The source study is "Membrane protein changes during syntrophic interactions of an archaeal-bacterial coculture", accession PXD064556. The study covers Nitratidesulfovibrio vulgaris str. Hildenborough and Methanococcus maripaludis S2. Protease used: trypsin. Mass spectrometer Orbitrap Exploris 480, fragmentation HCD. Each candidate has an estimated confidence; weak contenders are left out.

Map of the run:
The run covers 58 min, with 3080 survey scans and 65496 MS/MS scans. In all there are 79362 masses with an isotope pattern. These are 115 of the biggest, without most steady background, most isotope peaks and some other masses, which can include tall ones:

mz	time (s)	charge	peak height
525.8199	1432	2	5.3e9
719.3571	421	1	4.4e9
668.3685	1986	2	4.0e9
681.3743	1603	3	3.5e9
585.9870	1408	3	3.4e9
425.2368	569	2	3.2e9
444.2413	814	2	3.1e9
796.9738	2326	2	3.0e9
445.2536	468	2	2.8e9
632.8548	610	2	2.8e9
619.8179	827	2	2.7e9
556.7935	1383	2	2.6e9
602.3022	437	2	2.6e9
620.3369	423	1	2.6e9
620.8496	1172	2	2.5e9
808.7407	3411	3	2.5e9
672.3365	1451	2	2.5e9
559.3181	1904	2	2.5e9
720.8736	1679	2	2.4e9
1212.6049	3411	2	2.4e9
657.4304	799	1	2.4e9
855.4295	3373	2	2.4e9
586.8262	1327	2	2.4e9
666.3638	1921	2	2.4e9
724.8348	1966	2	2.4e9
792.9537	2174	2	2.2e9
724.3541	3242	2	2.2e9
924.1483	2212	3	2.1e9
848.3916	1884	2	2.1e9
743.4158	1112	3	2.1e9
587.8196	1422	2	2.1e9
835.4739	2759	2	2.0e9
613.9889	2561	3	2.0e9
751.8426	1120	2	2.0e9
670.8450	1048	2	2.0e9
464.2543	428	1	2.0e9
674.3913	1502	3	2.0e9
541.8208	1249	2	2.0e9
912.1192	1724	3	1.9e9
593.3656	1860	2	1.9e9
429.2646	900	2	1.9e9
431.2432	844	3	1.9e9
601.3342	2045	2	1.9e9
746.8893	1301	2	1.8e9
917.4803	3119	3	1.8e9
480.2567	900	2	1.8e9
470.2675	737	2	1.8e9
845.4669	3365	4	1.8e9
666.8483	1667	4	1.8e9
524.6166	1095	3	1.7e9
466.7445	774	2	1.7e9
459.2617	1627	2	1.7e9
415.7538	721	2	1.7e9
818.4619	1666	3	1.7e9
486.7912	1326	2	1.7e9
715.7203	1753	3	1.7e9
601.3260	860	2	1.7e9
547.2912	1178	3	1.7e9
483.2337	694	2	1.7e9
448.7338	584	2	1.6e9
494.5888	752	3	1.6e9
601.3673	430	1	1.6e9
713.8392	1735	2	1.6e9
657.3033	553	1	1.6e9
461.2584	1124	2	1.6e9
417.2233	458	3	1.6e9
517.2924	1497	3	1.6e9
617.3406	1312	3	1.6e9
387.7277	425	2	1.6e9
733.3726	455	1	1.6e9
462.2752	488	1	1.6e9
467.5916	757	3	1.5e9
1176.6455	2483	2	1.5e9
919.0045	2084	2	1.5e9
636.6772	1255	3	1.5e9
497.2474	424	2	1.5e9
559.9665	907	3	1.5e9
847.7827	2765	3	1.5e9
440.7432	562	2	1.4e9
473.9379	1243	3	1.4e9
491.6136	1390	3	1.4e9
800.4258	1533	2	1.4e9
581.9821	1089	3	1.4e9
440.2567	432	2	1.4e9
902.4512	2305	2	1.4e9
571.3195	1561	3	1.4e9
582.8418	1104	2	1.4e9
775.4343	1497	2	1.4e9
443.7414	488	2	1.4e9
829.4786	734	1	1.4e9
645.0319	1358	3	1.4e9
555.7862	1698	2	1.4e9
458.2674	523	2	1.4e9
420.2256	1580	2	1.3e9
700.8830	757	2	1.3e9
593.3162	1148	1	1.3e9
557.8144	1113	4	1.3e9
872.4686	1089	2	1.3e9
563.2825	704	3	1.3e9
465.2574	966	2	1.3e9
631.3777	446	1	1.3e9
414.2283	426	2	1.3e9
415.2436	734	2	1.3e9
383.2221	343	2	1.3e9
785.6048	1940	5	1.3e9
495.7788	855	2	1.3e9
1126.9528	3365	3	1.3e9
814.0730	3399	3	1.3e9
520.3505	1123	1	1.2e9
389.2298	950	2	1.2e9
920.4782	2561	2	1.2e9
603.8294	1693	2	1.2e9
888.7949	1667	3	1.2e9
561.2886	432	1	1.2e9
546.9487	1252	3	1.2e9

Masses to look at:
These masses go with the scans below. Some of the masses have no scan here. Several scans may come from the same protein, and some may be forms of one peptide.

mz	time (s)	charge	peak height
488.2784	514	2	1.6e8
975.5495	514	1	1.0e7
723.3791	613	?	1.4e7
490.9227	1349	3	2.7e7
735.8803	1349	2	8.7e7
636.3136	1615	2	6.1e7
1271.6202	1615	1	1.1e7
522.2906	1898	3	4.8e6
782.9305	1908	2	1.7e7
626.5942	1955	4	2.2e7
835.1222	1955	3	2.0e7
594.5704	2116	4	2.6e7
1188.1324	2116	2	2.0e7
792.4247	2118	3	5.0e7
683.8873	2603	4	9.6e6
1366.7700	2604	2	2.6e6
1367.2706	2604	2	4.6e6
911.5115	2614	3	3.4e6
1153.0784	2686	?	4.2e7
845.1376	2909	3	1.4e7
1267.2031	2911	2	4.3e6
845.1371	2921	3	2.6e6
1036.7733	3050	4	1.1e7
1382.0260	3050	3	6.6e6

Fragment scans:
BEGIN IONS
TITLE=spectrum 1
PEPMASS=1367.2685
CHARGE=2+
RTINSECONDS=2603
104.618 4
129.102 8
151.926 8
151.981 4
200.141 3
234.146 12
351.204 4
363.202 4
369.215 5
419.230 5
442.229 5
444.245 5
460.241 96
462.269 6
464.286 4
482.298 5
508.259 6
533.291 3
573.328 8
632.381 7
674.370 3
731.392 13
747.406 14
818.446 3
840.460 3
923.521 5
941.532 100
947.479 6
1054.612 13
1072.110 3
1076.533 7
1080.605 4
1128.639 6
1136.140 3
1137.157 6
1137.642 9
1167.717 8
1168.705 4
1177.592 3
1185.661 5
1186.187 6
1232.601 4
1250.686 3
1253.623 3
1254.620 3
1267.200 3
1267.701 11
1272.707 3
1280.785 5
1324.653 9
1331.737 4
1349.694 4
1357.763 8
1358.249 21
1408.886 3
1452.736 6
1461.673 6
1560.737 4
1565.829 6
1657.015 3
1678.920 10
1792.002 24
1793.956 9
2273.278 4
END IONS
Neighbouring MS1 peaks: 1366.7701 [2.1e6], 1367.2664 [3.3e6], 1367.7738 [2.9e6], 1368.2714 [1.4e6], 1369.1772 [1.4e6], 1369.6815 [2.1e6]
Fragment assignments: 234.146 (y2); 460.241 (y4); 573.328 (y5); 674.370 (y6); 731.392 (y7); 941.532 (y9); 1054.612 (y10); 1167.717 (y11); 1280.785 (y12); 1408.886 (y13); 1657.015 (y15); 1136.140 (y21++); 1267.200 (y23++); 200.141 (b2); 363.202 (b3); 462.269 (b4); 632.381 (b6); 747.406 (b7); 818.446 (b8); 947.479 (b9); 1076.533 (b10); 1177.592 (b11); 1324.653 (b12); 1452.736 (b13); 1565.829 (b14); 1678.920 (b15); 1792.002 (b16); 1080.605 (b20++); 2273.278 (b21); 1137.157 (b21++); 1185.661 (b22++); 129.102 (y1-H2O); 442.229 (y4-H2O); 923.521 (y9-H2O); 1072.110 (b20-NH3++); 1128.639 (b21-NH3++); 1357.763 (parent-H2O++); 1358.249 (parent-NH3++); 369.215 (int. PLGT); 482.298 (int. PLGTI); 1267.701 (y23++ isotope)
Top hit: AKYVGLDAEETFKLLIPLGTIPESK as its M+1 isotope (confidence 0.99)

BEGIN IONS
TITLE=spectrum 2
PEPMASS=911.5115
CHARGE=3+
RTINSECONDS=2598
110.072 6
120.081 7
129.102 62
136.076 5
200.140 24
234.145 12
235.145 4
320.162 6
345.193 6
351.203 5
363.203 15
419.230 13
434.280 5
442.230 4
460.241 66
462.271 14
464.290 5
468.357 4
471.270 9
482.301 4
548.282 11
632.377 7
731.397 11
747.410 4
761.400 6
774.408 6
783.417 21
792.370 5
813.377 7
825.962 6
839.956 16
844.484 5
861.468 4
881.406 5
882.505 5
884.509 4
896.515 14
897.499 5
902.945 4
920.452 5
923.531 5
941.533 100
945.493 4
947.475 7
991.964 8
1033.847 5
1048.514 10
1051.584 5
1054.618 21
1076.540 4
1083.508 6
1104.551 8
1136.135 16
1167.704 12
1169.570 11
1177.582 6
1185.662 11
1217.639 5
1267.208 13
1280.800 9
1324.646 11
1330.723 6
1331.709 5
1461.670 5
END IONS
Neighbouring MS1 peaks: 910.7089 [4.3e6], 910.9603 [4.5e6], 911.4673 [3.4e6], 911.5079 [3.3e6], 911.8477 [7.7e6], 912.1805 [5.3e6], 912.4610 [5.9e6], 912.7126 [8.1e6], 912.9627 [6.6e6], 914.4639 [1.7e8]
Fragment assignments: 234.145 (y2); 460.241 (y4); 731.397 (y7); 844.484 (y8); 941.533 (y9); 471.270 (y9++); 1054.618 (y10); 1167.704 (y11); 1280.800 (y12); 1136.135 (y21++); 1267.208 (y23++); 200.140 (b2); 363.203 (b3); 462.271 (b4); 632.377 (b6); 747.410 (b7); 947.475 (b9); 1076.540 (b10); 1177.582 (b11); 1324.646 (b12); 783.417 (b14++); 839.956 (b15++); 896.515 (b16++); 1185.662 (b22++); 129.102 (y1-H2O); 442.230 (y4-H2O); 923.531 (y9-H2O); 884.509 (y16-H2O++); 345.193 (b3-H2O); 774.408 (b14-H2O++); 434.280 (a4); 320.162 (int. YVG); 468.357 (int. KLLI); 482.301 (int. PLGTI); 120.081 (Imm-F); 136.076 (Imm-Y)
Top hit: AKYVGLDAEETFKLLIPLGTIPESK (confidence 0.99)
Further peaks fit a co-eluting peptide: TVRPEDDPFVEHYQTPAILEILYKEDPEFR, charge 4, m/z 912.46; its peaks: 548.282 (y4); 813.377 (b7); 920.452 (y7); 1083.508 (y8)

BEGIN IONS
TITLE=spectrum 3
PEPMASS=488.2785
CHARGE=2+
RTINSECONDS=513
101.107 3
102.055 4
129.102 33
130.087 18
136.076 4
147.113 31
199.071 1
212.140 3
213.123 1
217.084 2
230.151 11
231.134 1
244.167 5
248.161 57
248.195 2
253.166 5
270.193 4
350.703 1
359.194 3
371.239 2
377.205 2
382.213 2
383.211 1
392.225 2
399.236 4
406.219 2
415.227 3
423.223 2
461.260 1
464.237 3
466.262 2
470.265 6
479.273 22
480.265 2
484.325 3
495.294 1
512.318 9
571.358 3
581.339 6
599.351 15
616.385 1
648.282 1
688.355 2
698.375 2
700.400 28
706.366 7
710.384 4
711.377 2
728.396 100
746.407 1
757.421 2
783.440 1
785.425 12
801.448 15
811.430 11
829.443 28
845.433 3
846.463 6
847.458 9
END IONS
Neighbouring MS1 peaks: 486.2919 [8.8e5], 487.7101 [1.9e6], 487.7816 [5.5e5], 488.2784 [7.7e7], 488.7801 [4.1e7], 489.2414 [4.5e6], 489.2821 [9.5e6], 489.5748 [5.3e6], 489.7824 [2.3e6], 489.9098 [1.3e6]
Fragment assignments: 147.113 (y1); 248.161 (y2); 377.205 (y3); 464.237 (y4); 706.366 (y6); 270.193 (b2); 399.236 (b3); 512.318 (b4); 599.351 (b5); 728.396 (b6); 829.443 (b7); 415.227 (b7++); 129.102 (y1-H2O); 130.087 (y1-NH3); 230.151 (y2-H2O); 231.134 (y2-NH3); 359.194 (y3-H2O); 688.355 (y6-H2O); 845.433 (y7-NH3); 423.223 (y7-NH3++); 253.166 (b2-NH3); 382.213 (b3-NH3); 495.294 (b4-NH3); 581.339 (b5-H2O); 710.384 (b6-H2O); 811.430 (b7-H2O); 406.219 (b7-H2O++); 371.239 (a3); 484.325 (a4); 571.358 (a5); 700.400 (a6); 801.448 (a7); 479.273 (parent-H2O++); 199.071 (int. SE-H2O); 217.084 (int. SE); 101.107 (Imm-K); 102.055 (Imm-E)
Top hit: LRELSETK (confidence 0.99)

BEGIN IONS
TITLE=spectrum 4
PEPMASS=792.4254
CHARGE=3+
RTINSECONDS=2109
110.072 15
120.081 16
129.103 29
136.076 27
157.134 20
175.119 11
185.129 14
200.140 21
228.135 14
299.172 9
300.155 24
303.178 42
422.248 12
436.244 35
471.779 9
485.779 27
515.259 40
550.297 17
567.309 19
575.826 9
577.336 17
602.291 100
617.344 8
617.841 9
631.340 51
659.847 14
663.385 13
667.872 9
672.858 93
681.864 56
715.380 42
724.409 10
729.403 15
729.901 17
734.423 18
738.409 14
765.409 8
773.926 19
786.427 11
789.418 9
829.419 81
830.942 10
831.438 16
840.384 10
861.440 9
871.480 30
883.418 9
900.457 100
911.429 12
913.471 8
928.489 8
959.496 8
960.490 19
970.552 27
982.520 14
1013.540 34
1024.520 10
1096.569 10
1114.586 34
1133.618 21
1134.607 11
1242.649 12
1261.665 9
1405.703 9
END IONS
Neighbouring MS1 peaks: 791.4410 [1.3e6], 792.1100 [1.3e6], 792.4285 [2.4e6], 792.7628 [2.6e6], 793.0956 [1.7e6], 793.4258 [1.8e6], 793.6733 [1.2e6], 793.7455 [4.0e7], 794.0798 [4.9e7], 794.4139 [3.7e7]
Fragment assignments: 175.119 (y1); 303.178 (y3); 515.259 (y5); 602.291 (y6); 715.380 (y7); 829.419 (y8); 900.457 (y9); 1013.540 (y10); 1114.586 (y11); 1242.649 (y12); 1405.703 (y13); 185.129 (b2); 300.155 (b3); 550.297 (b5); 663.385 (b6); 734.423 (b7); 871.480 (b8); 436.244 (b8++); 970.552 (b9); 485.779 (b9++); 1133.618 (b10); 567.309 (b10++); 1261.665 (b11); 631.340 (b11++); 681.864 (b12++); 738.409 (b13++); 773.926 (b14++); 830.942 (b15++); 883.418 (y9-NH3); 1096.569 (y11-H2O); 672.858 (b12-H2O++); 729.403 (b13-H2O++); 729.901 (b13-NH3++); 765.409 (b14-NH3++); 157.134 (a2); 786.427 (parent-H2O+++); 200.140 (int. NI-CO); 228.135 (int. NI); 299.172 (int. LAN); 110.072 (Imm-H); 136.076 (Imm-Y); 831.438 (b15++ isotope)
Top hit: ALDIHLAHVYQTLANISPDGAR (confidence 0.99)

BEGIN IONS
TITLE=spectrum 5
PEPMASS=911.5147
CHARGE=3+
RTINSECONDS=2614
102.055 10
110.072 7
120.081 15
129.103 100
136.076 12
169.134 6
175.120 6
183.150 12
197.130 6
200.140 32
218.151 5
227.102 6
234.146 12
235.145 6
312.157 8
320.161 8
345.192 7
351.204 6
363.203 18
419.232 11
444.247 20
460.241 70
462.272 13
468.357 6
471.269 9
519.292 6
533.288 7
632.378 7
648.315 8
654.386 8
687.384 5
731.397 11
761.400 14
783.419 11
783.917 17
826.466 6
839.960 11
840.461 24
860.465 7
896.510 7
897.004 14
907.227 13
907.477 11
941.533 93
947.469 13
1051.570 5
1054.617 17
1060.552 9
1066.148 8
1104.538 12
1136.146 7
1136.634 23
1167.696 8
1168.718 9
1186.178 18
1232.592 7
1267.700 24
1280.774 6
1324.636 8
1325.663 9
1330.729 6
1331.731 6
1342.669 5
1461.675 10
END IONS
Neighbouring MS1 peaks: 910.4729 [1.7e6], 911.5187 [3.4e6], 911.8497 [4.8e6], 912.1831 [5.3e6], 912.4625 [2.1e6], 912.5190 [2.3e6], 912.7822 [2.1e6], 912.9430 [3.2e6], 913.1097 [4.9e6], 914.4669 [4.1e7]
Same precursor as scan 2 and at about the same time. Shared peaks include that scan's y2, y4, y7, y9, y9++, y10, y11 and y12.
Fragment assignments: 234.146 (y2); 460.241 (y4); 731.397 (y7); 941.533 (y9); 471.269 (y9++); 1054.617 (y10); 1167.696 (y11); 1280.774 (y12); 200.140 (b2); 363.203 (b3); 462.272 (b4); 519.292 (b5); 632.378 (b6); 1324.636 (b12); 783.419 (b14++); 839.960 (b15++); 896.510 (b16++); 129.103 (y1-H2O); 826.466 (y8-H2O); 345.192 (b3-H2O); 227.102 (int. PE); 320.161 (int. YVG); 468.357 (int. KLLI); 102.055 (Imm-E); 120.081 (Imm-F); 136.076 (Imm-Y); 783.917 (b14++ isotope); 897.004 (b16++ isotope)
Top hit: AKYVGLDAEETFKLLIPLGTIPESK (confidence 0.99)

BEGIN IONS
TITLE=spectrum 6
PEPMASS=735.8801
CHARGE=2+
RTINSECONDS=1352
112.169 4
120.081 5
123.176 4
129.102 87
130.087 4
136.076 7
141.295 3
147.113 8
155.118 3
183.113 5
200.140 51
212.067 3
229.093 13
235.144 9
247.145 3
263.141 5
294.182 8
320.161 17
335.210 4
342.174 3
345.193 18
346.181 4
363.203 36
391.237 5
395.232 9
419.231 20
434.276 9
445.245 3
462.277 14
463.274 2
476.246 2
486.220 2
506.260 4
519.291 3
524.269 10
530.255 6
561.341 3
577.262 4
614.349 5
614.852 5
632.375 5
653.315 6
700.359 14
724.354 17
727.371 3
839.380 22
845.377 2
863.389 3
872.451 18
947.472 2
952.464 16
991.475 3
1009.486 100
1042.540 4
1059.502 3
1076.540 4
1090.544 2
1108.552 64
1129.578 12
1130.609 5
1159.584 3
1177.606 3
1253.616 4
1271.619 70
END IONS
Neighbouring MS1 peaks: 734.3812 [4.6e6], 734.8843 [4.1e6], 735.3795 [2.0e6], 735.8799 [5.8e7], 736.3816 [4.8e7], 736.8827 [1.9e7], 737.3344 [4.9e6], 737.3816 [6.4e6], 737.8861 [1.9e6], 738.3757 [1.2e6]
Against scan 2, the neutral mass is about 1261.77 Da lighter. The peaks in common include that scan's b2, b3, b4 and b6.
Fragment assignments: 147.113 (y1); 294.182 (y2); 395.232 (y3); 524.269 (y4); 653.315 (y5); 724.354 (y6); 839.380 (y7); 952.464 (y8); 1009.486 (y9); 1108.552 (y10); 1271.619 (y11); 700.359 (y12++); 200.140 (b2); 363.203 (b3); 462.277 (b4); 519.291 (b5); 632.375 (b6); 129.102 (y1-H2O); 130.087 (y1-NH3); 506.260 (y4-H2O); 991.475 (y9-H2O); 1090.544 (y10-H2O); 1253.616 (y11-H2O); 183.113 (b2-NH3); 345.193 (b3-H2O); 445.245 (b4-NH3); 1059.502 (b10-NH3); 530.255 (b10-NH3++); 335.210 (a3); 434.276 (a4); 727.371 (parent-NH3++); 235.144 (int. YV-CO); 263.141 (int. YV); 320.161 (int. YVG); 391.237 (int. KYV); 120.081 (Imm-F); 136.076 (Imm-Y)
Top hit: AKYVGLDAEETFK (confidence 0.99)

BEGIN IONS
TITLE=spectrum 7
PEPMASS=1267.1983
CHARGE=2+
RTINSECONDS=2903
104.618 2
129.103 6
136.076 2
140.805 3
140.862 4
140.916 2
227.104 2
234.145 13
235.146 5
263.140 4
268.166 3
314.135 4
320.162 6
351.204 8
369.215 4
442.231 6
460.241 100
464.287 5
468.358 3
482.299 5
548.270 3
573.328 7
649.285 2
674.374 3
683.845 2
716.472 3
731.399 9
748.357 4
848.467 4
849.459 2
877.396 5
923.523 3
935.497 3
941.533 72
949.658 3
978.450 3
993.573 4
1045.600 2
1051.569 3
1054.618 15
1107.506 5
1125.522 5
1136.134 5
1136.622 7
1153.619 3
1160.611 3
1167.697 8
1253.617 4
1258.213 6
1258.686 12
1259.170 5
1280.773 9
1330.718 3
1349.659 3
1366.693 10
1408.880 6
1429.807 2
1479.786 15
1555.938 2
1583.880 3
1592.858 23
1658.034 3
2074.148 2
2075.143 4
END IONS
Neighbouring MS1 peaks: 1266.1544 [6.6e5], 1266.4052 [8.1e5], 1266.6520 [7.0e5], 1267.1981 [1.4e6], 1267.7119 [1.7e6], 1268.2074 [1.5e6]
Against scan 2, this peptide measures about 199.13 Da lighter. Recurring here: scan 2's y2, y4, y7, y9, y10, y11, y12 and y21++. Shifted by that mass: that scan's b4 to 263.140 (b2 here), b7 to 548.270 (b5 here), b9 to 748.357 (b7 here), b10 to 877.396 (b8 here), b11 to 978.450 (b9 here).
Fragment assignments: 234.145 (y2); 460.241 (y4); 573.328 (y5); 674.374 (y6); 731.399 (y7); 941.533 (y9); 1054.618 (y10); 1167.697 (y11); 1280.773 (y12); 1408.880 (y13); 1555.938 (y14); 993.573 (y18++); 1136.134 (y21++); 263.140 (b2); 320.162 (b3); 548.270 (b5); 748.357 (b7); 877.396 (b8); 978.450 (b9); 1125.522 (b10); 1253.617 (b11); 1366.693 (b12); 683.845 (b12++); 1479.786 (b13); 1592.858 (b14); 2074.148 (b19); 129.103 (y1-H2O); 442.231 (y4-H2O); 923.523 (y9-H2O); 1107.506 (b10-H2O); 1349.659 (b12-NH3); 235.146 (a2); 1258.213 (parent-H2O++); 1258.686 (parent-NH3++); 227.104 (int. PE); 268.166 (int. PLG); 314.135 (int. PES); 369.215 (int. PLGT); 468.358 (int. KLLI); 482.299 (int. PLGTI); 136.076 (Imm-Y); 2075.143 (b19 isotope)
Top hit: YVGLDAEETFKLLIPLGTIPESK (confidence 0.99)

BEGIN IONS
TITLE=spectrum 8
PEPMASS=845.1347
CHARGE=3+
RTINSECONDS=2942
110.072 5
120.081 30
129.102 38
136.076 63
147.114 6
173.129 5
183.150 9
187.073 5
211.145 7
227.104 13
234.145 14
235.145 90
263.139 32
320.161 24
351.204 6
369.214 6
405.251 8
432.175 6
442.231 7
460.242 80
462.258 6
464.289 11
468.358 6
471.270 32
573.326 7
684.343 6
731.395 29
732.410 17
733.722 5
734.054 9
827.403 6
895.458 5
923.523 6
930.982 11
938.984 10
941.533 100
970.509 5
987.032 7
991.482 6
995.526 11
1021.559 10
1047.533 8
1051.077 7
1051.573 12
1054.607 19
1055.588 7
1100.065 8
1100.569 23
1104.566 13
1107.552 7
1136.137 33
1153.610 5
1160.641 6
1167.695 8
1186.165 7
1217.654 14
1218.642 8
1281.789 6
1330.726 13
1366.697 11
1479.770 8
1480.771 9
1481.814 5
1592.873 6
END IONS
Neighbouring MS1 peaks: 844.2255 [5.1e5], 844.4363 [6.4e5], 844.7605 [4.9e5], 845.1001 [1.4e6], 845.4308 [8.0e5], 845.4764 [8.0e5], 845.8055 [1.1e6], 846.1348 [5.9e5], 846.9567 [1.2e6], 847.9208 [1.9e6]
The same neutral mass as scan 7, in a different charge state. Shared peaks include that scan's y2, y4, y5, y7, y9, y10, y11 and y21++.
Fragment assignments: 147.114 (y1); 234.145 (y2); 460.242 (y4); 573.326 (y5); 731.395 (y7); 941.533 (y9); 471.270 (y9++); 1054.607 (y10); 1167.695 (y11); 1051.077 (y19++); 1136.137 (y21++); 263.139 (b2); 320.161 (b3); 1366.697 (b12); 1479.770 (b13); 1592.873 (b14); 129.102 (y1-H2O); 442.231 (y4-H2O); 923.523 (y9-H2O); 235.145 (a2); 183.150 (int. IP-CO); 187.073 (int. DA); 211.145 (int. IP); 227.104 (int. PE); 369.214 (int. PLGT); 468.358 (int. KLLI); 120.081 (Imm-F); 136.076 (Imm-Y); 1051.573 (y19++ isotope); 1480.771 (b13 isotope)
Top hit: YVGLDAEETFKLLIPLGTIPESK (confidence 0.99)

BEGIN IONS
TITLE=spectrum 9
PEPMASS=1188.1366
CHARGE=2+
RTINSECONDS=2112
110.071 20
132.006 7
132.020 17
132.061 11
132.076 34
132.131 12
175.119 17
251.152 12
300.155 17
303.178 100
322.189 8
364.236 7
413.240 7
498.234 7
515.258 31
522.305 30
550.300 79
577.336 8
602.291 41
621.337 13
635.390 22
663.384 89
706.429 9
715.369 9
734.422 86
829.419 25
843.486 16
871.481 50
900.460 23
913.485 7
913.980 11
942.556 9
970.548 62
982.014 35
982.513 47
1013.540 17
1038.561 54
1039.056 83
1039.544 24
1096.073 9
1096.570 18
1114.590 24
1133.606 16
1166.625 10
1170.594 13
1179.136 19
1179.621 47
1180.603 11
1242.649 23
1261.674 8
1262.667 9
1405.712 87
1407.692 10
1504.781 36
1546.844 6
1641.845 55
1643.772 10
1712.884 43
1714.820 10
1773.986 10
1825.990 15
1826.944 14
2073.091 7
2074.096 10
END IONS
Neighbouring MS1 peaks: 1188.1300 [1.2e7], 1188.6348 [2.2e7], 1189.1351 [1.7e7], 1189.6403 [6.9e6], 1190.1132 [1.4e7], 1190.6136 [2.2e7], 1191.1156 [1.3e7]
The same neutral mass as scan 4, in a different charge state and at about the same time. The peaks in common include scan 4's y6, y7, y8, y9, y10, y11, y12 and y13.
Fragment assignments: 175.119 (y1); 303.178 (y3); 515.258 (y5); 602.291 (y6); 715.369 (y7); 829.419 (y8); 900.460 (y9); 1013.540 (y10); 1114.590 (y11); 1242.649 (y12); 1405.712 (y13); 1504.781 (y14); 1641.845 (y15); 1712.884 (y16); 913.485 (y17++); 982.014 (y18++); 1038.561 (y19++); 1096.073 (y20++); 300.155 (b3); 413.240 (b4); 550.300 (b5); 663.384 (b6); 734.422 (b7); 871.481 (b8); 970.548 (b9); 1133.606 (b10); 1261.674 (b11); 1546.844 (b14); 1773.986 (b16); 2073.091 (b19); 498.234 (y5-NH3); 1096.570 (y11-H2O); 522.305 (a5); 635.390 (a6); 706.429 (a7); 843.486 (a8); 942.556 (a9); 1179.136 (parent-H2O++); 1179.621 (parent-NH3++); 251.152 (int. IH); 322.189 (int. HLA); 364.236 (int. IHL); 110.071 (Imm-H); 913.980 (y17++ isotope); 982.513 (y18++ isotope); 1039.056 (y19++ isotope); 1262.667 (b11 isotope); 2074.096 (b19 isotope)
Top hit: ALDIHLAHVYQTLANISPDGAR (confidence 0.99)

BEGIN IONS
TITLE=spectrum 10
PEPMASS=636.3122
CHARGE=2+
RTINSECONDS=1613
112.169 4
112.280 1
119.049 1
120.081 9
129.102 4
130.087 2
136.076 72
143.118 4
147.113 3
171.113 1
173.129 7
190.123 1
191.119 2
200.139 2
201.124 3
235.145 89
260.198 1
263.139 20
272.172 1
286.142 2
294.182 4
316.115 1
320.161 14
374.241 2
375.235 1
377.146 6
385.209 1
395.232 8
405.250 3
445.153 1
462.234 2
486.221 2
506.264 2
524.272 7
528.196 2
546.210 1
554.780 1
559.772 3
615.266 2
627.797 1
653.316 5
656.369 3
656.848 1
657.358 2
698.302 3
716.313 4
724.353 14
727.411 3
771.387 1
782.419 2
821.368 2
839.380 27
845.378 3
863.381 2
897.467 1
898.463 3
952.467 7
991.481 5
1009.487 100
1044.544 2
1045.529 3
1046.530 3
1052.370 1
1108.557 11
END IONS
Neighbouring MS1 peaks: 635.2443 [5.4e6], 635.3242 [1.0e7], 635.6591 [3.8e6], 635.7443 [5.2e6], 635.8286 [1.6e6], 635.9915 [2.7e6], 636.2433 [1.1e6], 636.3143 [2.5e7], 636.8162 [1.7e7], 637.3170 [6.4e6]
Against scan 6, this peptide measures about 199.14 Da lighter. The peaks in common include scan 6's y3, y4, y5, y6, y7, y8, y9 and y10. Moved by the same mass: scan 6's b4 to 263.139 (b2 here), b5 to 320.161 (b3 here).
Fragment assignments: 147.113 (y1); 294.182 (y2); 395.232 (y3); 524.272 (y4); 653.316 (y5); 724.353 (y6); 839.380 (y7); 952.467 (y8); 1009.487 (y9); 1108.557 (y10); 554.780 (y10++); 263.139 (b2); 320.161 (b3); 129.102 (y1-H2O); 130.087 (y1-NH3); 506.264 (y4-H2O); 821.368 (y7-H2O); 991.481 (y9-H2O); 235.145 (a2); 627.797 (parent-NH3++); 143.118 (int. GL-CO); 171.113 (int. GL); 286.142 (int. GLD); 316.115 (int. DAE); 385.209 (int. VGLD); 120.081 (Imm-F); 136.076 (Imm-Y)
Top hit: YVGLDAEETFK (confidence 0.99)

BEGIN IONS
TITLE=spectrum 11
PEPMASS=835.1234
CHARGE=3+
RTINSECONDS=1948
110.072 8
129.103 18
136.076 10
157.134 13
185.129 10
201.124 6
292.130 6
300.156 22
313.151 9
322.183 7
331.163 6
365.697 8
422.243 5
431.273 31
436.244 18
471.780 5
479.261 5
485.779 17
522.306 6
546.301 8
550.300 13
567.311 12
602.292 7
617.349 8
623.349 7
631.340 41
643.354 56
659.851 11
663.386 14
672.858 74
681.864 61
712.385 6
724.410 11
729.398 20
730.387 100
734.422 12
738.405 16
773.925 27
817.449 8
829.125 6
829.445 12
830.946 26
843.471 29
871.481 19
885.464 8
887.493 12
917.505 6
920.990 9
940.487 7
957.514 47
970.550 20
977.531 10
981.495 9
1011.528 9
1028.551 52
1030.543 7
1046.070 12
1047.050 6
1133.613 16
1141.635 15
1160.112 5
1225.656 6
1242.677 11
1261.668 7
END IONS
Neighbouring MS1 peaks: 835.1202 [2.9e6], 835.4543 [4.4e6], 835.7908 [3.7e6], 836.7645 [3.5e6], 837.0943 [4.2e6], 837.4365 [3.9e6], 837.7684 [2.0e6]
Compared with scan 9, this peptide measures about 128.09 Da heavier. Shared peaks include scan 9's b3, b5, b6, b7, b8, b9, b10 and b11. Moved by the same mass: that scan's y3 to 431.273 (y4 here), y5 to 643.354 (y6 here), y6 to 730.387 (y7 here), y7 to 843.471 (y8 here), y8 to 957.514 (y9 here).
Fragment assignments: 431.273 (y4); 546.301 (y5); 643.354 (y6); 322.183 (y6++); 730.387 (y7); 365.697 (y7++); 843.471 (y8); 422.243 (y8++); 957.514 (y9); 479.261 (y9++); 1028.551 (y10); 1141.635 (y11); 1242.677 (y12); 885.464 (y16++); 920.990 (y17++); 977.531 (y18++); 1046.070 (y19++); 1160.112 (y21++); 185.129 (b2); 300.156 (b3); 550.300 (b5); 663.386 (b6); 734.422 (b7); 871.481 (b8); 436.244 (b8++); 970.550 (b9); 485.779 (b9++); 1133.613 (b10); 567.311 (b10++); 1261.668 (b11); 631.340 (b11++); 681.864 (b12++); 738.405 (b13++); 773.925 (b14++); 830.946 (b15++); 887.493 (b16++); 129.103 (y1-H2O); 940.487 (y9-NH3); 1011.528 (y10-NH3); 1225.656 (y12-NH3); 672.858 (b12-H2O++); 729.398 (b13-H2O++); 157.134 (a2); 522.306 (a5); 829.125 (parent-H2O+++); 829.445 (parent-NH3+++); 201.124 (int. IS); 292.130 (int. YQ); 110.072 (Imm-H); 136.076 (Imm-Y)
Top hit: ALDIHLAHVYQTLANISPDGARK (confidence 0.99)

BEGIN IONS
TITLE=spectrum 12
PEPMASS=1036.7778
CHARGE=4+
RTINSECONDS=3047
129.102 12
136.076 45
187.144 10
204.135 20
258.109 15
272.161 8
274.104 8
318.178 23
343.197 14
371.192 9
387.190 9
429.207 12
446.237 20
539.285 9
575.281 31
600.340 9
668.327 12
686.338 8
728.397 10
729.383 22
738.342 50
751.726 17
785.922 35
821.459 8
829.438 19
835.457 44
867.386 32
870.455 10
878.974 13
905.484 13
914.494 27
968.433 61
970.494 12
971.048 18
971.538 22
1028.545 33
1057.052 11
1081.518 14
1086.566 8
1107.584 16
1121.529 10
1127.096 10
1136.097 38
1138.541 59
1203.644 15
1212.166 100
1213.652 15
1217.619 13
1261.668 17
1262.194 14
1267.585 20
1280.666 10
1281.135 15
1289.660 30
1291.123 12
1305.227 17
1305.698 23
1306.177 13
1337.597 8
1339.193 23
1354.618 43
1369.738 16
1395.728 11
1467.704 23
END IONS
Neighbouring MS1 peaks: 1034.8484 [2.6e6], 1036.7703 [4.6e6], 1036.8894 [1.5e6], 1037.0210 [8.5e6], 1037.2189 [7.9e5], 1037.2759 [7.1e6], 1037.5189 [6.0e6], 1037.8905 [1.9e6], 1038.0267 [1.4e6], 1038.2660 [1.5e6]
Fragment assignments: 204.135 (y2); 318.178 (y3); 446.237 (y4); 575.281 (y5); 738.342 (y6); 867.386 (y7); 968.433 (y8); 1081.518 (y9); 1138.541 (y10); 1267.585 (y11); 1354.618 (y12); 1467.704 (y13); 728.397 (b6); 829.438 (b7); 600.340 (b10++); 729.383 (b12++); 785.922 (b13++); 835.457 (b14++); 878.974 (b15++); 914.494 (b16++); 1028.545 (b18++); 1057.052 (b19++); 1107.584 (b20++); 1136.097 (b21++); 1217.619 (b22++); 1289.660 (b24++); 1339.193 (b25++); 1395.728 (b26++); 129.102 (y1-H2O); 429.207 (y4-NH3); 1337.597 (y12-NH3); 870.455 (b15-NH3++); 905.484 (b16-H2O++); 1127.096 (b21-H2O++); 1281.135 (b24-NH3++); 258.109 (int. EQ); 272.161 (int. SAL); 274.104 (int. DGT); 387.190 (int. SALD); 136.076 (Imm-Y)
Top hit: LRELSETKEIEEIVSALDGTGYSGVLSEGLTEYEQNGK (confidence 0.90)

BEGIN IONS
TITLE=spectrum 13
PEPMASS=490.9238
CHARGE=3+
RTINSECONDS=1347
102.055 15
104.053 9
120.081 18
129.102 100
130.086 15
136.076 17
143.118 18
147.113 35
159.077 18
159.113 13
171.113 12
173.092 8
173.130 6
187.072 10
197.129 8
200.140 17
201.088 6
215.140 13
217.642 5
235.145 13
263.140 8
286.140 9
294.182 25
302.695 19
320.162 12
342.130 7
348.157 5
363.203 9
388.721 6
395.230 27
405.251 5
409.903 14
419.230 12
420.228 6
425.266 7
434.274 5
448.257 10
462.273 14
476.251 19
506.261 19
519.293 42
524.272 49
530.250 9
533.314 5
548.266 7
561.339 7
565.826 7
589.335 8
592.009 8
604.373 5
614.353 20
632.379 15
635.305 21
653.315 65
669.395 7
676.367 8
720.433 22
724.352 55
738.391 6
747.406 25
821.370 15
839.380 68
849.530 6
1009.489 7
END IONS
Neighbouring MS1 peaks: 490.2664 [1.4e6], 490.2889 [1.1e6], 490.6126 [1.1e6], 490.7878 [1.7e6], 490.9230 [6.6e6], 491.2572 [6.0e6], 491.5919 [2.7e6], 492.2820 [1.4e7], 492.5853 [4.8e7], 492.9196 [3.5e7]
The same neutral mass as scan 6, at another charge and at about the same time. Recurring here: that scan's y1, y2, y3, y4, y5, y6, y7 and y9.
Fragment assignments: 147.113 (y1); 294.182 (y2); 395.230 (y3); 524.272 (y4); 653.315 (y5); 724.352 (y6); 839.380 (y7); 1009.489 (y9); 200.140 (b2); 363.203 (b3); 462.273 (b4); 519.293 (b5); 632.379 (b6); 747.406 (b7); 129.102 (y1-H2O); 130.086 (y1-NH3); 506.261 (y4-H2O); 635.305 (y5-H2O); 821.370 (y7-H2O); 530.250 (b10-NH3++); 434.274 (a4); 143.118 (int. GL-CO); 159.077 (int. DA-CO); 171.113 (int. GL); 173.092 (int. AE-CO); 187.072 (int. DA); 201.088 (int. AE); 235.145 (int. YV-CO); 263.140 (int. YV); 286.140 (int. GLD); 320.162 (int. YVG); 448.257 (int. KYVG); 102.055 (Imm-E); 120.081 (Imm-F); 136.076 (Imm-Y)
Top hit: AKYVGLDAEETFK (confidence 0.99)

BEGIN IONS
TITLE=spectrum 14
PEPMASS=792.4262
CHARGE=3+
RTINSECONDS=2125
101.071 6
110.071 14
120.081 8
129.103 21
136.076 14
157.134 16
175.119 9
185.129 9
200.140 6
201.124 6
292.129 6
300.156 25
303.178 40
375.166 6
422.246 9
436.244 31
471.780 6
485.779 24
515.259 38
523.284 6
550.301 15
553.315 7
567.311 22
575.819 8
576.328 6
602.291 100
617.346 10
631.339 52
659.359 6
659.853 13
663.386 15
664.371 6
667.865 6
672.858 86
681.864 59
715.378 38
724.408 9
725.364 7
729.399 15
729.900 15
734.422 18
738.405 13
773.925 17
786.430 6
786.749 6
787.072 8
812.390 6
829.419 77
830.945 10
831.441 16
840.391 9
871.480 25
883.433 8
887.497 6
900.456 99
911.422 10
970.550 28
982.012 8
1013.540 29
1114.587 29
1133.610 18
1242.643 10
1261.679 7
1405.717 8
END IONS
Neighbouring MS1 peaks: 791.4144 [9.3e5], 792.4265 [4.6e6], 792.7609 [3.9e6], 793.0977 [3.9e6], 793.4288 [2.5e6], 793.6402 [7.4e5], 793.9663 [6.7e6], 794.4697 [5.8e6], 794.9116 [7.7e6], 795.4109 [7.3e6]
Same neutral mass as scan 9, at another charge and at about the same time. Recurring here: that scan's y7, y8, y9, y10, y11, y12, y13 and y18++.
Fragment assignments: 175.119 (y1); 303.178 (y3); 515.259 (y5); 602.291 (y6); 715.378 (y7); 829.419 (y8); 900.456 (y9); 1013.540 (y10); 1114.587 (y11); 1242.643 (y12); 1405.717 (y13); 982.012 (y18++); 185.129 (b2); 300.156 (b3); 550.301 (b5); 663.386 (b6); 734.422 (b7); 871.480 (b8); 436.244 (b8++); 970.550 (b9); 485.779 (b9++); 1133.610 (b10); 567.311 (b10++); 1261.679 (b11); 631.339 (b11++); 681.864 (b12++); 738.405 (b13++); 773.925 (b14++); 830.945 (b15++); 887.497 (b16++); 812.390 (y8-NH3); 883.433 (y9-NH3); 672.858 (b12-H2O++); 729.399 (b13-H2O++); 157.134 (a2); 786.749 (parent-NH3+++); 201.124 (int. IS); 292.129 (int. YQ); 101.071 (Imm-Q); 110.071 (Imm-H); 136.076 (Imm-Y); 729.900 (b13-H2O++ isotope); 831.441 (b15++ isotope)
Top hit: ALDIHLAHVYQTLANISPDGAR (confidence 0.99)

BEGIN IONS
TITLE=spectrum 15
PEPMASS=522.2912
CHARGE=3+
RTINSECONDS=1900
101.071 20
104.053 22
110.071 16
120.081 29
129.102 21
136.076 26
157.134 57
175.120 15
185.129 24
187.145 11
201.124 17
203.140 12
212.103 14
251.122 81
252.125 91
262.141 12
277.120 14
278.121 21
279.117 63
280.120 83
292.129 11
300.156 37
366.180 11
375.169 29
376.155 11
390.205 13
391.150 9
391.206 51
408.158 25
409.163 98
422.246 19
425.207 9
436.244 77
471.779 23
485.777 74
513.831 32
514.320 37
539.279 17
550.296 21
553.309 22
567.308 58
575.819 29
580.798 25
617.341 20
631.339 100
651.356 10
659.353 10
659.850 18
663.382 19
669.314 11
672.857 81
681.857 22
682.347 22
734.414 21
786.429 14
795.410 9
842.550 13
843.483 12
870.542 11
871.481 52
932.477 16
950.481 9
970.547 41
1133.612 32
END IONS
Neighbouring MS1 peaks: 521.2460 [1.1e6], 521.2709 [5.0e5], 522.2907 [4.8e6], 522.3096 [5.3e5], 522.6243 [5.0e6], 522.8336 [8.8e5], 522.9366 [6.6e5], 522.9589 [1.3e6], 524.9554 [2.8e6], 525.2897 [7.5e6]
Against scan 4, this peptide measures about 810.40 Da lighter. Shared peaks include that scan's b8, b8++, b9, b9++, b10, b10++, b11++ and b12++. Moved by the same mass: scan 4's y10 to 203.140 (y2 here).
Fragment assignments: 203.140 (y2); 185.129 (b2); 300.156 (b3); 550.296 (b5); 663.382 (b6); 734.414 (b7); 871.481 (b8); 436.244 (b8++); 970.547 (b9); 485.777 (b9++); 1133.612 (b10); 567.308 (b10++); 631.339 (b11++); 681.857 (b12++); 682.347 (y12-NH3++); 672.857 (b12-H2O++); 157.134 (a2); 843.483 (a8); 292.129 (int. YQ); 366.180 (int. DIH); 101.071 (Imm-Q); 110.071 (Imm-H); 136.076 (Imm-Y)
Top hit: ALDIHLAHVYQTLA (confidence 0.99)

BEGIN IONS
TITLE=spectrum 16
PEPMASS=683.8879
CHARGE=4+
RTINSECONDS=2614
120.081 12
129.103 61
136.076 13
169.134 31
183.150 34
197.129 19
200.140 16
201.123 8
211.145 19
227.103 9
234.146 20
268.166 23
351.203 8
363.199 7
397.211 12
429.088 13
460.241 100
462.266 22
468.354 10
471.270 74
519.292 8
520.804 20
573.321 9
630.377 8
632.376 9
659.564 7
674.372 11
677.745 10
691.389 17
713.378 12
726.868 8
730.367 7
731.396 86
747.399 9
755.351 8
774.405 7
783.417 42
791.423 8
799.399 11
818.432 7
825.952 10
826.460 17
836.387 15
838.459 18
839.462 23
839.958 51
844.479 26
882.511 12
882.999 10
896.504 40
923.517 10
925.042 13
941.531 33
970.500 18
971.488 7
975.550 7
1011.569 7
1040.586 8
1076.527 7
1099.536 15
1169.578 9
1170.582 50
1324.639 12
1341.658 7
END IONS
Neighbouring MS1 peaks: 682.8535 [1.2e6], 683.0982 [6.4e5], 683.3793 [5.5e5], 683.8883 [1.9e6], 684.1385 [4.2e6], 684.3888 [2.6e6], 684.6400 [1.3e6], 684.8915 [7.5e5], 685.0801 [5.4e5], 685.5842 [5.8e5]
The same neutral mass as scan 5, in a different charge state and at about the same time. Shared peaks include scan 5's b14++, b15++, b16++, y2, y4, y7, y9 and y9++.
Fragment assignments: 234.146 (y2); 460.241 (y4); 573.321 (y5); 674.372 (y6); 731.396 (y7); 844.479 (y8); 941.531 (y9); 471.270 (y9++); 200.140 (b2); 363.199 (b3); 462.266 (b4); 519.292 (b5); 632.376 (b6); 747.399 (b7); 818.432 (b8); 1076.527 (b10); 1324.639 (b12); 726.868 (b13++); 783.417 (b14++); 839.958 (b15++); 896.504 (b16++); 129.103 (y1-H2O); 713.378 (y7-H2O); 826.460 (y8-H2O); 923.517 (y9-H2O); 730.367 (b7-NH3); 774.405 (b14-H2O++); 183.150 (int. IP-CO); 211.145 (int. IP); 227.103 (int. PE); 268.166 (int. PLG); 468.354 (int. KLLI); 120.081 (Imm-F); 136.076 (Imm-Y)
Top hit: AKYVGLDAEETFKLLIPLGTIPESK (confidence 0.99)

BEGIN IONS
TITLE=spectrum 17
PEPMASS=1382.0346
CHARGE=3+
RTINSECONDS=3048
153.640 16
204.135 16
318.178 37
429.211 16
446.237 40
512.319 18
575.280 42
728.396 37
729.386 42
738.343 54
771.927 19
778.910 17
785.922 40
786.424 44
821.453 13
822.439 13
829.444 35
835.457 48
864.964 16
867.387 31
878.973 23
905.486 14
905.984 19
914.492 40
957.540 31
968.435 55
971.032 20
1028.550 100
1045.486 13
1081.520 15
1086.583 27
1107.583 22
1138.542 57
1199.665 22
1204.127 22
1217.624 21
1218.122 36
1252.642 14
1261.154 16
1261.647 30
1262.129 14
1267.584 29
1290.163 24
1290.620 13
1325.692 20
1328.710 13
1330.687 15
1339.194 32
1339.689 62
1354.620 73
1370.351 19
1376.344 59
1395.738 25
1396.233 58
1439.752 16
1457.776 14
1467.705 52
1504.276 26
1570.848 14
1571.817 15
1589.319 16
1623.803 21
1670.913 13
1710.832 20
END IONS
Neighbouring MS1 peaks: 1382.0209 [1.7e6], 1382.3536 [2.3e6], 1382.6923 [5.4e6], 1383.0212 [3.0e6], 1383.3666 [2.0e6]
The same neutral mass as scan 12, at another charge and at about the same time. Recurring here: that scan's y6, y7, y8, y9, y10, y11, y12 and y13.
Fragment assignments: 204.135 (y2); 318.178 (y3); 446.237 (y4); 575.280 (y5); 738.343 (y6); 867.387 (y7); 968.435 (y8); 1081.520 (y9); 1138.542 (y10); 1267.584 (y11); 1354.620 (y12); 1467.705 (y13); 1623.803 (y15); 1710.832 (y16); 512.319 (b4); 728.396 (b6); 829.444 (b7); 957.540 (b8); 1086.583 (b9); 1199.665 (b10); 1328.710 (b11); 729.386 (b12++); 1570.848 (b13); 785.922 (b13++); 835.457 (b14++); 878.973 (b15++); 914.492 (b16++); 971.032 (b17++); 1028.550 (b18++); 1107.583 (b20++); 1217.624 (b22++); 1339.194 (b25++); 1395.738 (b26++); 429.211 (y4-NH3); 1439.752 (b12-H2O); 905.486 (b16-H2O++); 905.984 (b16-NH3++); 1376.344 (parent-NH3+++); 786.424 (b13++ isotope); 1218.122 (b22++ isotope); 1339.689 (b25++ isotope); 1396.233 (b26++ isotope)
Top hit: LRELSETKEIEEIVSALDGTGYSGVLSEGLTEYEQNGK (confidence 0.90)

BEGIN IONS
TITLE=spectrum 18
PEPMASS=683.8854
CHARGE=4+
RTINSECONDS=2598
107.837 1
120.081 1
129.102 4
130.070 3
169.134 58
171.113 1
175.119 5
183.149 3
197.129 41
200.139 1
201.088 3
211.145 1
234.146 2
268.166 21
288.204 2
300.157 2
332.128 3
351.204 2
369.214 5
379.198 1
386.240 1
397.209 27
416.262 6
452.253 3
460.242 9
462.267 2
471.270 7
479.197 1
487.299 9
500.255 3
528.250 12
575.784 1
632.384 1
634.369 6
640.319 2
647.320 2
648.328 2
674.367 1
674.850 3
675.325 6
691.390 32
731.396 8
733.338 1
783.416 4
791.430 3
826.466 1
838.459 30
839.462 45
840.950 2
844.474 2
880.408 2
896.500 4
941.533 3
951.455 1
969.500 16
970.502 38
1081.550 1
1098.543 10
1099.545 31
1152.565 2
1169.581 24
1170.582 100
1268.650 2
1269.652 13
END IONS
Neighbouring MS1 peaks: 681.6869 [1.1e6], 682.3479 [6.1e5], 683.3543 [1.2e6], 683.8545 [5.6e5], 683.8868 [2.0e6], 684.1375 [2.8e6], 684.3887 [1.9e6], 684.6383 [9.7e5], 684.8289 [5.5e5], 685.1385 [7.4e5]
Same neutral mass as scan 2, in a different charge state and at about the same time. Shared peaks include that scan's b14++, b16++, y2, y4, y7, y8, y9 and y9++.
Fragment assignments: 234.146 (y2); 460.242 (y4); 674.367 (y6); 731.396 (y7); 844.474 (y8); 941.533 (y9); 471.270 (y9++); 200.139 (b2); 462.267 (b4); 632.384 (b6); 783.416 (b14++); 896.500 (b16++); 129.102 (y1-H2O); 826.466 (y8-H2O); 120.081 (Imm-F)
Top hit: AKYVGLDAEETFKLLIPLGTIPESK (confidence 0.90)

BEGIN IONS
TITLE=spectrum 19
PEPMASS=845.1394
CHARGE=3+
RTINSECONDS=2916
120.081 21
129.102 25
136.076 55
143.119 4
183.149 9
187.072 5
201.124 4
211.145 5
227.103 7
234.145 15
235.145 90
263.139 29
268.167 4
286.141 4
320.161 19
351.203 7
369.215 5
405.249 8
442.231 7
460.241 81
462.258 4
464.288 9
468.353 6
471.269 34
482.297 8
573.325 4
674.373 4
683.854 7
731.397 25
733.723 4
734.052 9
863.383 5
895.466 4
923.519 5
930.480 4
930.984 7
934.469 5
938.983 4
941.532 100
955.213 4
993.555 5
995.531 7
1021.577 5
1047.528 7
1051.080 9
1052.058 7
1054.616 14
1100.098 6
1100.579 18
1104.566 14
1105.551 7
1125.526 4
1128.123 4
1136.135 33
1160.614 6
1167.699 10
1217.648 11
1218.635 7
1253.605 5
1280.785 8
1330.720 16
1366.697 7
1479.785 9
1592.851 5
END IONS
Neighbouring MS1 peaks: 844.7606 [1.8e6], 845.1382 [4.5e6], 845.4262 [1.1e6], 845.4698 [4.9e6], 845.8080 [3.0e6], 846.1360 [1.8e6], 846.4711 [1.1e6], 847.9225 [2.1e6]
Same precursor as scan 8 and at about the same time. Shared peaks include that scan's y5, y7, y9, y9++, y10, y11, y19++ and y21++.
Fragment assignments: 234.145 (y2); 460.241 (y4); 573.325 (y5); 674.373 (y6); 731.397 (y7); 941.532 (y9); 471.269 (y9++); 1054.616 (y10); 1167.699 (y11); 1280.785 (y12); 993.555 (y18++); 1051.080 (y19++); 1136.135 (y21++); 263.139 (b2); 320.161 (b3); 1253.605 (b11); 1366.697 (b12); 683.854 (b12++); 1479.785 (b13); 1592.851 (b14); 129.102 (y1-H2O); 442.231 (y4-H2O); 923.519 (y9-H2O); 235.145 (a2); 183.149 (int. IP-CO); 187.072 (int. DA); 211.145 (int. IP); 227.103 (int. PE); 268.167 (int. PLG); 286.141 (int. GLD); 369.215 (int. PLGT); 468.353 (int. KLLI); 482.297 (int. PLGTI); 120.081 (Imm-F); 136.076 (Imm-Y)
Top hit: YVGLDAEETFKLLIPLGTIPESK (confidence 0.99)

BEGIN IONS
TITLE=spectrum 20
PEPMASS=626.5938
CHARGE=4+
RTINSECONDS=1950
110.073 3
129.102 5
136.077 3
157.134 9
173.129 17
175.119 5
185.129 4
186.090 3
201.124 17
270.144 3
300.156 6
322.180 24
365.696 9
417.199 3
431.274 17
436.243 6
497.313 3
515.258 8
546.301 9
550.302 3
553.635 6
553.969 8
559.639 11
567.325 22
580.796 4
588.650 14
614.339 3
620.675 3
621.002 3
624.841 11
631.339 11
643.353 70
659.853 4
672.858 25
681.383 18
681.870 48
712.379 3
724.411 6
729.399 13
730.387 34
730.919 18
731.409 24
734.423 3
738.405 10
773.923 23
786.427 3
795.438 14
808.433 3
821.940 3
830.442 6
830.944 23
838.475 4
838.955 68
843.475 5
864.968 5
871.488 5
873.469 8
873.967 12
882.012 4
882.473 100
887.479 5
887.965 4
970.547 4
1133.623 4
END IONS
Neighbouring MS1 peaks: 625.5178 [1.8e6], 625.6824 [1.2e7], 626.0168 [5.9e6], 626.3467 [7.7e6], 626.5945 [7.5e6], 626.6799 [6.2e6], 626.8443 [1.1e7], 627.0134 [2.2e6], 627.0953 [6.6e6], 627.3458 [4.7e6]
Same neutral mass as scan 11, at another charge and at about the same time. Recurring here: that scan's b16++, y4, y5, y6, y6++, y7, y7++ and y8.
Fragment assignments: 431.274 (y4); 546.301 (y5); 643.353 (y6); 322.180 (y6++); 730.387 (y7); 365.696 (y7++); 843.475 (y8); 185.129 (b2); 300.156 (b3); 550.302 (b5); 734.423 (b7); 871.488 (b8); 436.243 (b8++); 970.547 (b9); 1133.623 (b10); 631.339 (b11++); 681.870 (b12++); 738.405 (b13++); 773.923 (b14++); 830.944 (b15++); 887.479 (b16++); 621.002 (b17+++); 786.427 (b22+++); 129.102 (y1-H2O); 712.379 (y7-H2O); 808.433 (y15-NH3++); 672.858 (b12-H2O++); 729.399 (b13-H2O++); 821.940 (b15-H2O++); 157.134 (a2); 173.129 (int. IS-CO); 201.124 (int. IS); 110.073 (Imm-H); 136.077 (Imm-Y)
Top hit: ALDIHLAHVYQTLANISPDGARK (confidence 0.99)

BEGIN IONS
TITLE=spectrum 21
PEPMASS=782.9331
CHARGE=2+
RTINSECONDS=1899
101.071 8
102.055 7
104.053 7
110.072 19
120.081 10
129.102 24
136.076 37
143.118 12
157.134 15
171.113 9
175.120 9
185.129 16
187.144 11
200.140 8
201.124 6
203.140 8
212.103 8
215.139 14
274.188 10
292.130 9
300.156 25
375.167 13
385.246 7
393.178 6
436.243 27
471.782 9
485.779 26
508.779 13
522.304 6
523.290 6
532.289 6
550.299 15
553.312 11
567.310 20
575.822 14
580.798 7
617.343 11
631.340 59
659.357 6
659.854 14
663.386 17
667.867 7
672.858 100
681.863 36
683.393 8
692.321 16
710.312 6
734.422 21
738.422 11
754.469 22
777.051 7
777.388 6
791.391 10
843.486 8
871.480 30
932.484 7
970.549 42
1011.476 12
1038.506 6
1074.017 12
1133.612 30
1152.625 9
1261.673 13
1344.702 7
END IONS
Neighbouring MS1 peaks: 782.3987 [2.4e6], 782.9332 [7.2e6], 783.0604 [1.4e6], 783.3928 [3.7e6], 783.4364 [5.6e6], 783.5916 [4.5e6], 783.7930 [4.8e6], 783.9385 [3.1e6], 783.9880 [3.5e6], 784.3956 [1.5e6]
The same neutral mass as scan 15, at another charge and at about the same time. The peaks in common include that scan's b8++, b9, b9++, b10, b10++, b11++, b12++ and y2.
Fragment assignments: 203.140 (y2); 1152.625 (y10); 185.129 (b2); 300.156 (b3); 550.299 (b5); 663.386 (b6); 734.422 (b7); 871.480 (b8); 436.243 (b8++); 970.549 (b9); 485.779 (b9++); 1133.612 (b10); 567.310 (b10++); 1261.673 (b11); 631.340 (b11++); 681.863 (b12++); 532.289 (b5-H2O); 1344.702 (b12-H2O); 672.858 (b12-H2O++); 157.134 (a2); 522.304 (a5); 843.486 (a8); 187.144 (int. TL-CO); 215.139 (int. TL); 292.130 (int. YQ); 375.167 (int. YQT-H2O); 393.178 (int. YQT); 101.071 (Imm-Q); 110.072 (Imm-H); 136.076 (Imm-Y)
Top hit: ALDIHLAHVYQTLA (confidence 0.99)

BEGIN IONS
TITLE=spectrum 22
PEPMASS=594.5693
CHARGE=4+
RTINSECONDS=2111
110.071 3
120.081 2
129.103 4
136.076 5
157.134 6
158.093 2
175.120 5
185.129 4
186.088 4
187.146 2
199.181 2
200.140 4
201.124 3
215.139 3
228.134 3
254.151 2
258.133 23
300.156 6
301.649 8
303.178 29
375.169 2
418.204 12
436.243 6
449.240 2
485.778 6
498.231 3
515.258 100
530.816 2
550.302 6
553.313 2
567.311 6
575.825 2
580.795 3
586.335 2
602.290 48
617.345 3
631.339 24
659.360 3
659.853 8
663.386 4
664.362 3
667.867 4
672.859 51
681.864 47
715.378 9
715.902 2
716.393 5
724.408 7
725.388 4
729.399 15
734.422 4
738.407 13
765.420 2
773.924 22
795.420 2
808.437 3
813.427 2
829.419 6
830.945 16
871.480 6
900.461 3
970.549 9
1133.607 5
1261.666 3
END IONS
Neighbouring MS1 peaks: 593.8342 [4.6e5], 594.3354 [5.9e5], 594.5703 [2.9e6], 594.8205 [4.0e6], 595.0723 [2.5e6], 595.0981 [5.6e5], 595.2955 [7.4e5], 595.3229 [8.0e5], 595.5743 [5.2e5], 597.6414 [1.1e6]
Same neutral mass as scan 4, at another charge and at about the same time. Recurring here: scan 4's b15++, y1, y3, y5, y6, y7, y8 and y9.
Fragment assignments: 175.120 (y1); 303.178 (y3); 418.204 (y4); 515.258 (y5); 258.133 (y5++); 602.290 (y6); 301.649 (y6++); 715.378 (y7); 829.419 (y8); 900.461 (y9); 185.129 (b2); 300.156 (b3); 550.302 (b5); 663.386 (b6); 734.422 (b7); 871.480 (b8); 436.243 (b8++); 970.549 (b9); 485.778 (b9++); 1133.607 (b10); 567.311 (b10++); 1261.666 (b11); 631.339 (b11++); 681.864 (b12++); 738.407 (b13++); 773.924 (b14++); 830.945 (b15++); 158.093 (y1-NH3); 498.231 (y5-NH3); 672.859 (b12-H2O++); 729.399 (b13-H2O++); 157.134 (a2); 186.088 (int. AN); 187.146 (int. TL-CO); 200.140 (int. NI-CO); 201.124 (int. IS); 215.139 (int. TL); 228.134 (int. NI); 110.071 (Imm-H); 136.076 (Imm-Y)
Top hit: ALDIHLAHVYQTLANISPDGAR (confidence 0.99)

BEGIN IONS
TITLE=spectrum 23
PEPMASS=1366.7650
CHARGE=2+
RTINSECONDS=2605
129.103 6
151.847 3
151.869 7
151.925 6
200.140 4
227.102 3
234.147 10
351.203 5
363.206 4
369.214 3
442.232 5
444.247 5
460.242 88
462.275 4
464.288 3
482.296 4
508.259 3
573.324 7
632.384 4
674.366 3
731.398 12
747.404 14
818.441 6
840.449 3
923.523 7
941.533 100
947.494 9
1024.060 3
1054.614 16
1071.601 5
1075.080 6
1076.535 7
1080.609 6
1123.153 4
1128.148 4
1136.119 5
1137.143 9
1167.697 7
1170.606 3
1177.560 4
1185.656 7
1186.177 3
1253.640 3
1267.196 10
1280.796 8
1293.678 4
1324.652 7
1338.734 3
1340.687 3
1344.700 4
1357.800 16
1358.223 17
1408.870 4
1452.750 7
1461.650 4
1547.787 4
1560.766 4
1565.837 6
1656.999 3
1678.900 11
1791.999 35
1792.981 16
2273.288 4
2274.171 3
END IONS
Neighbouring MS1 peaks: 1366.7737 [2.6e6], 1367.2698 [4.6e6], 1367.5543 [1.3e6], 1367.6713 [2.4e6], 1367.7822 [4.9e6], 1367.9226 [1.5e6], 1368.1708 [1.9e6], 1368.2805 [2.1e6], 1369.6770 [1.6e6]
Same neutral mass as scan 2, in a different charge state and at about the same time. The peaks in common include that scan's y4, y7, y9, y10, y11, y12, y21++ and y23++.
Fragment assignments: 234.147 (y2); 460.242 (y4); 573.324 (y5); 674.366 (y6); 731.398 (y7); 941.533 (y9); 1054.614 (y10); 1167.697 (y11); 1280.796 (y12); 1408.870 (y13); 1656.999 (y15); 1136.119 (y21++); 1267.196 (y23++); 200.140 (b2); 363.206 (b3); 462.275 (b4); 632.384 (b6); 747.404 (b7); 818.441 (b8); 947.494 (b9); 1076.535 (b10); 1177.560 (b11); 1324.652 (b12); 1452.750 (b13); 1565.837 (b14); 1678.900 (b15); 1791.999 (b16); 1080.609 (b20++); 2273.288 (b21); 1137.143 (b21++); 1185.656 (b22++); 129.103 (y1-H2O); 442.232 (y4-H2O); 923.523 (y9-H2O); 1547.787 (b14-H2O); 1071.601 (b20-H2O++); 1128.148 (b21-H2O++); 1358.223 (parent-NH3++); 227.102 (int. PE); 369.214 (int. PLGT); 482.296 (int. PLGTI)
Top hit: AKYVGLDAEETFKLLIPLGTIPESK (confidence 0.99)

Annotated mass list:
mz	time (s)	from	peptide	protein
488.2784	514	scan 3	LRELSETK	atpC
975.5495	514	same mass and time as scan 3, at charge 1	LRELSETK	atpC
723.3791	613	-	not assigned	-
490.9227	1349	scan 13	AKYVGLDAEETFK	atpC
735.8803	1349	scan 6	AKYVGLDAEETFK	atpC
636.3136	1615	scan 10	YVGLDAEETFK	atpC
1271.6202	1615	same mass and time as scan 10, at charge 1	YVGLDAEETFK	atpC
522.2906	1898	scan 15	ALDIHLAHVYQTLA	atpC
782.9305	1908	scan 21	ALDIHLAHVYQTLA	atpC
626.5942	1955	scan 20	ALDIHLAHVYQTLANISPDGARK	atpC
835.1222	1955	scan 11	ALDIHLAHVYQTLANISPDGARK	atpC
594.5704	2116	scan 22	ALDIHLAHVYQTLANISPDGAR	atpC
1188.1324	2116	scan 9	ALDIHLAHVYQTLANISPDGAR	atpC
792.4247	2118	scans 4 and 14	ALDIHLAHVYQTLANISPDGAR	atpC
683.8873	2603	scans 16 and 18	AKYVGLDAEETFKLLIPLGTIPESK	atpC
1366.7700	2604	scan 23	AKYVGLDAEETFKLLIPLGTIPESK	atpC
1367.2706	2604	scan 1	AKYVGLDAEETFKLLIPLGTIPESK as its M+1 isotope	atpC
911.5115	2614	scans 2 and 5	AKYVGLDAEETFKLLIPLGTIPESK	atpC
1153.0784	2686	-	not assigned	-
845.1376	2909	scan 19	YVGLDAEETFKLLIPLGTIPESK	atpC
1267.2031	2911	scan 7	YVGLDAEETFKLLIPLGTIPESK	atpC
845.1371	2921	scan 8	YVGLDAEETFKLLIPLGTIPESK	atpC
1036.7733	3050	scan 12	LRELSETKEIEEIVSALDGTGYSGVLSEGLTEYEQNGK	atpC
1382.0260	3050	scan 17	LRELSETKEIEEIVSALDGTGYSGVLSEGLTEYEQNGK	atpC

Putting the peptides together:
- Scans 1, 2, 3, 4, 5, 6, 7, 8, 9, 10, 11, 12, 13, 14, 15, 16, 17, 18, 19, 20, 21, 22 and 23: 9 peptides of A-type ATP synthase subunit C (atpC, Q6LYE9). These scans cover residues 109-131 and 151-213 of its 391 residues.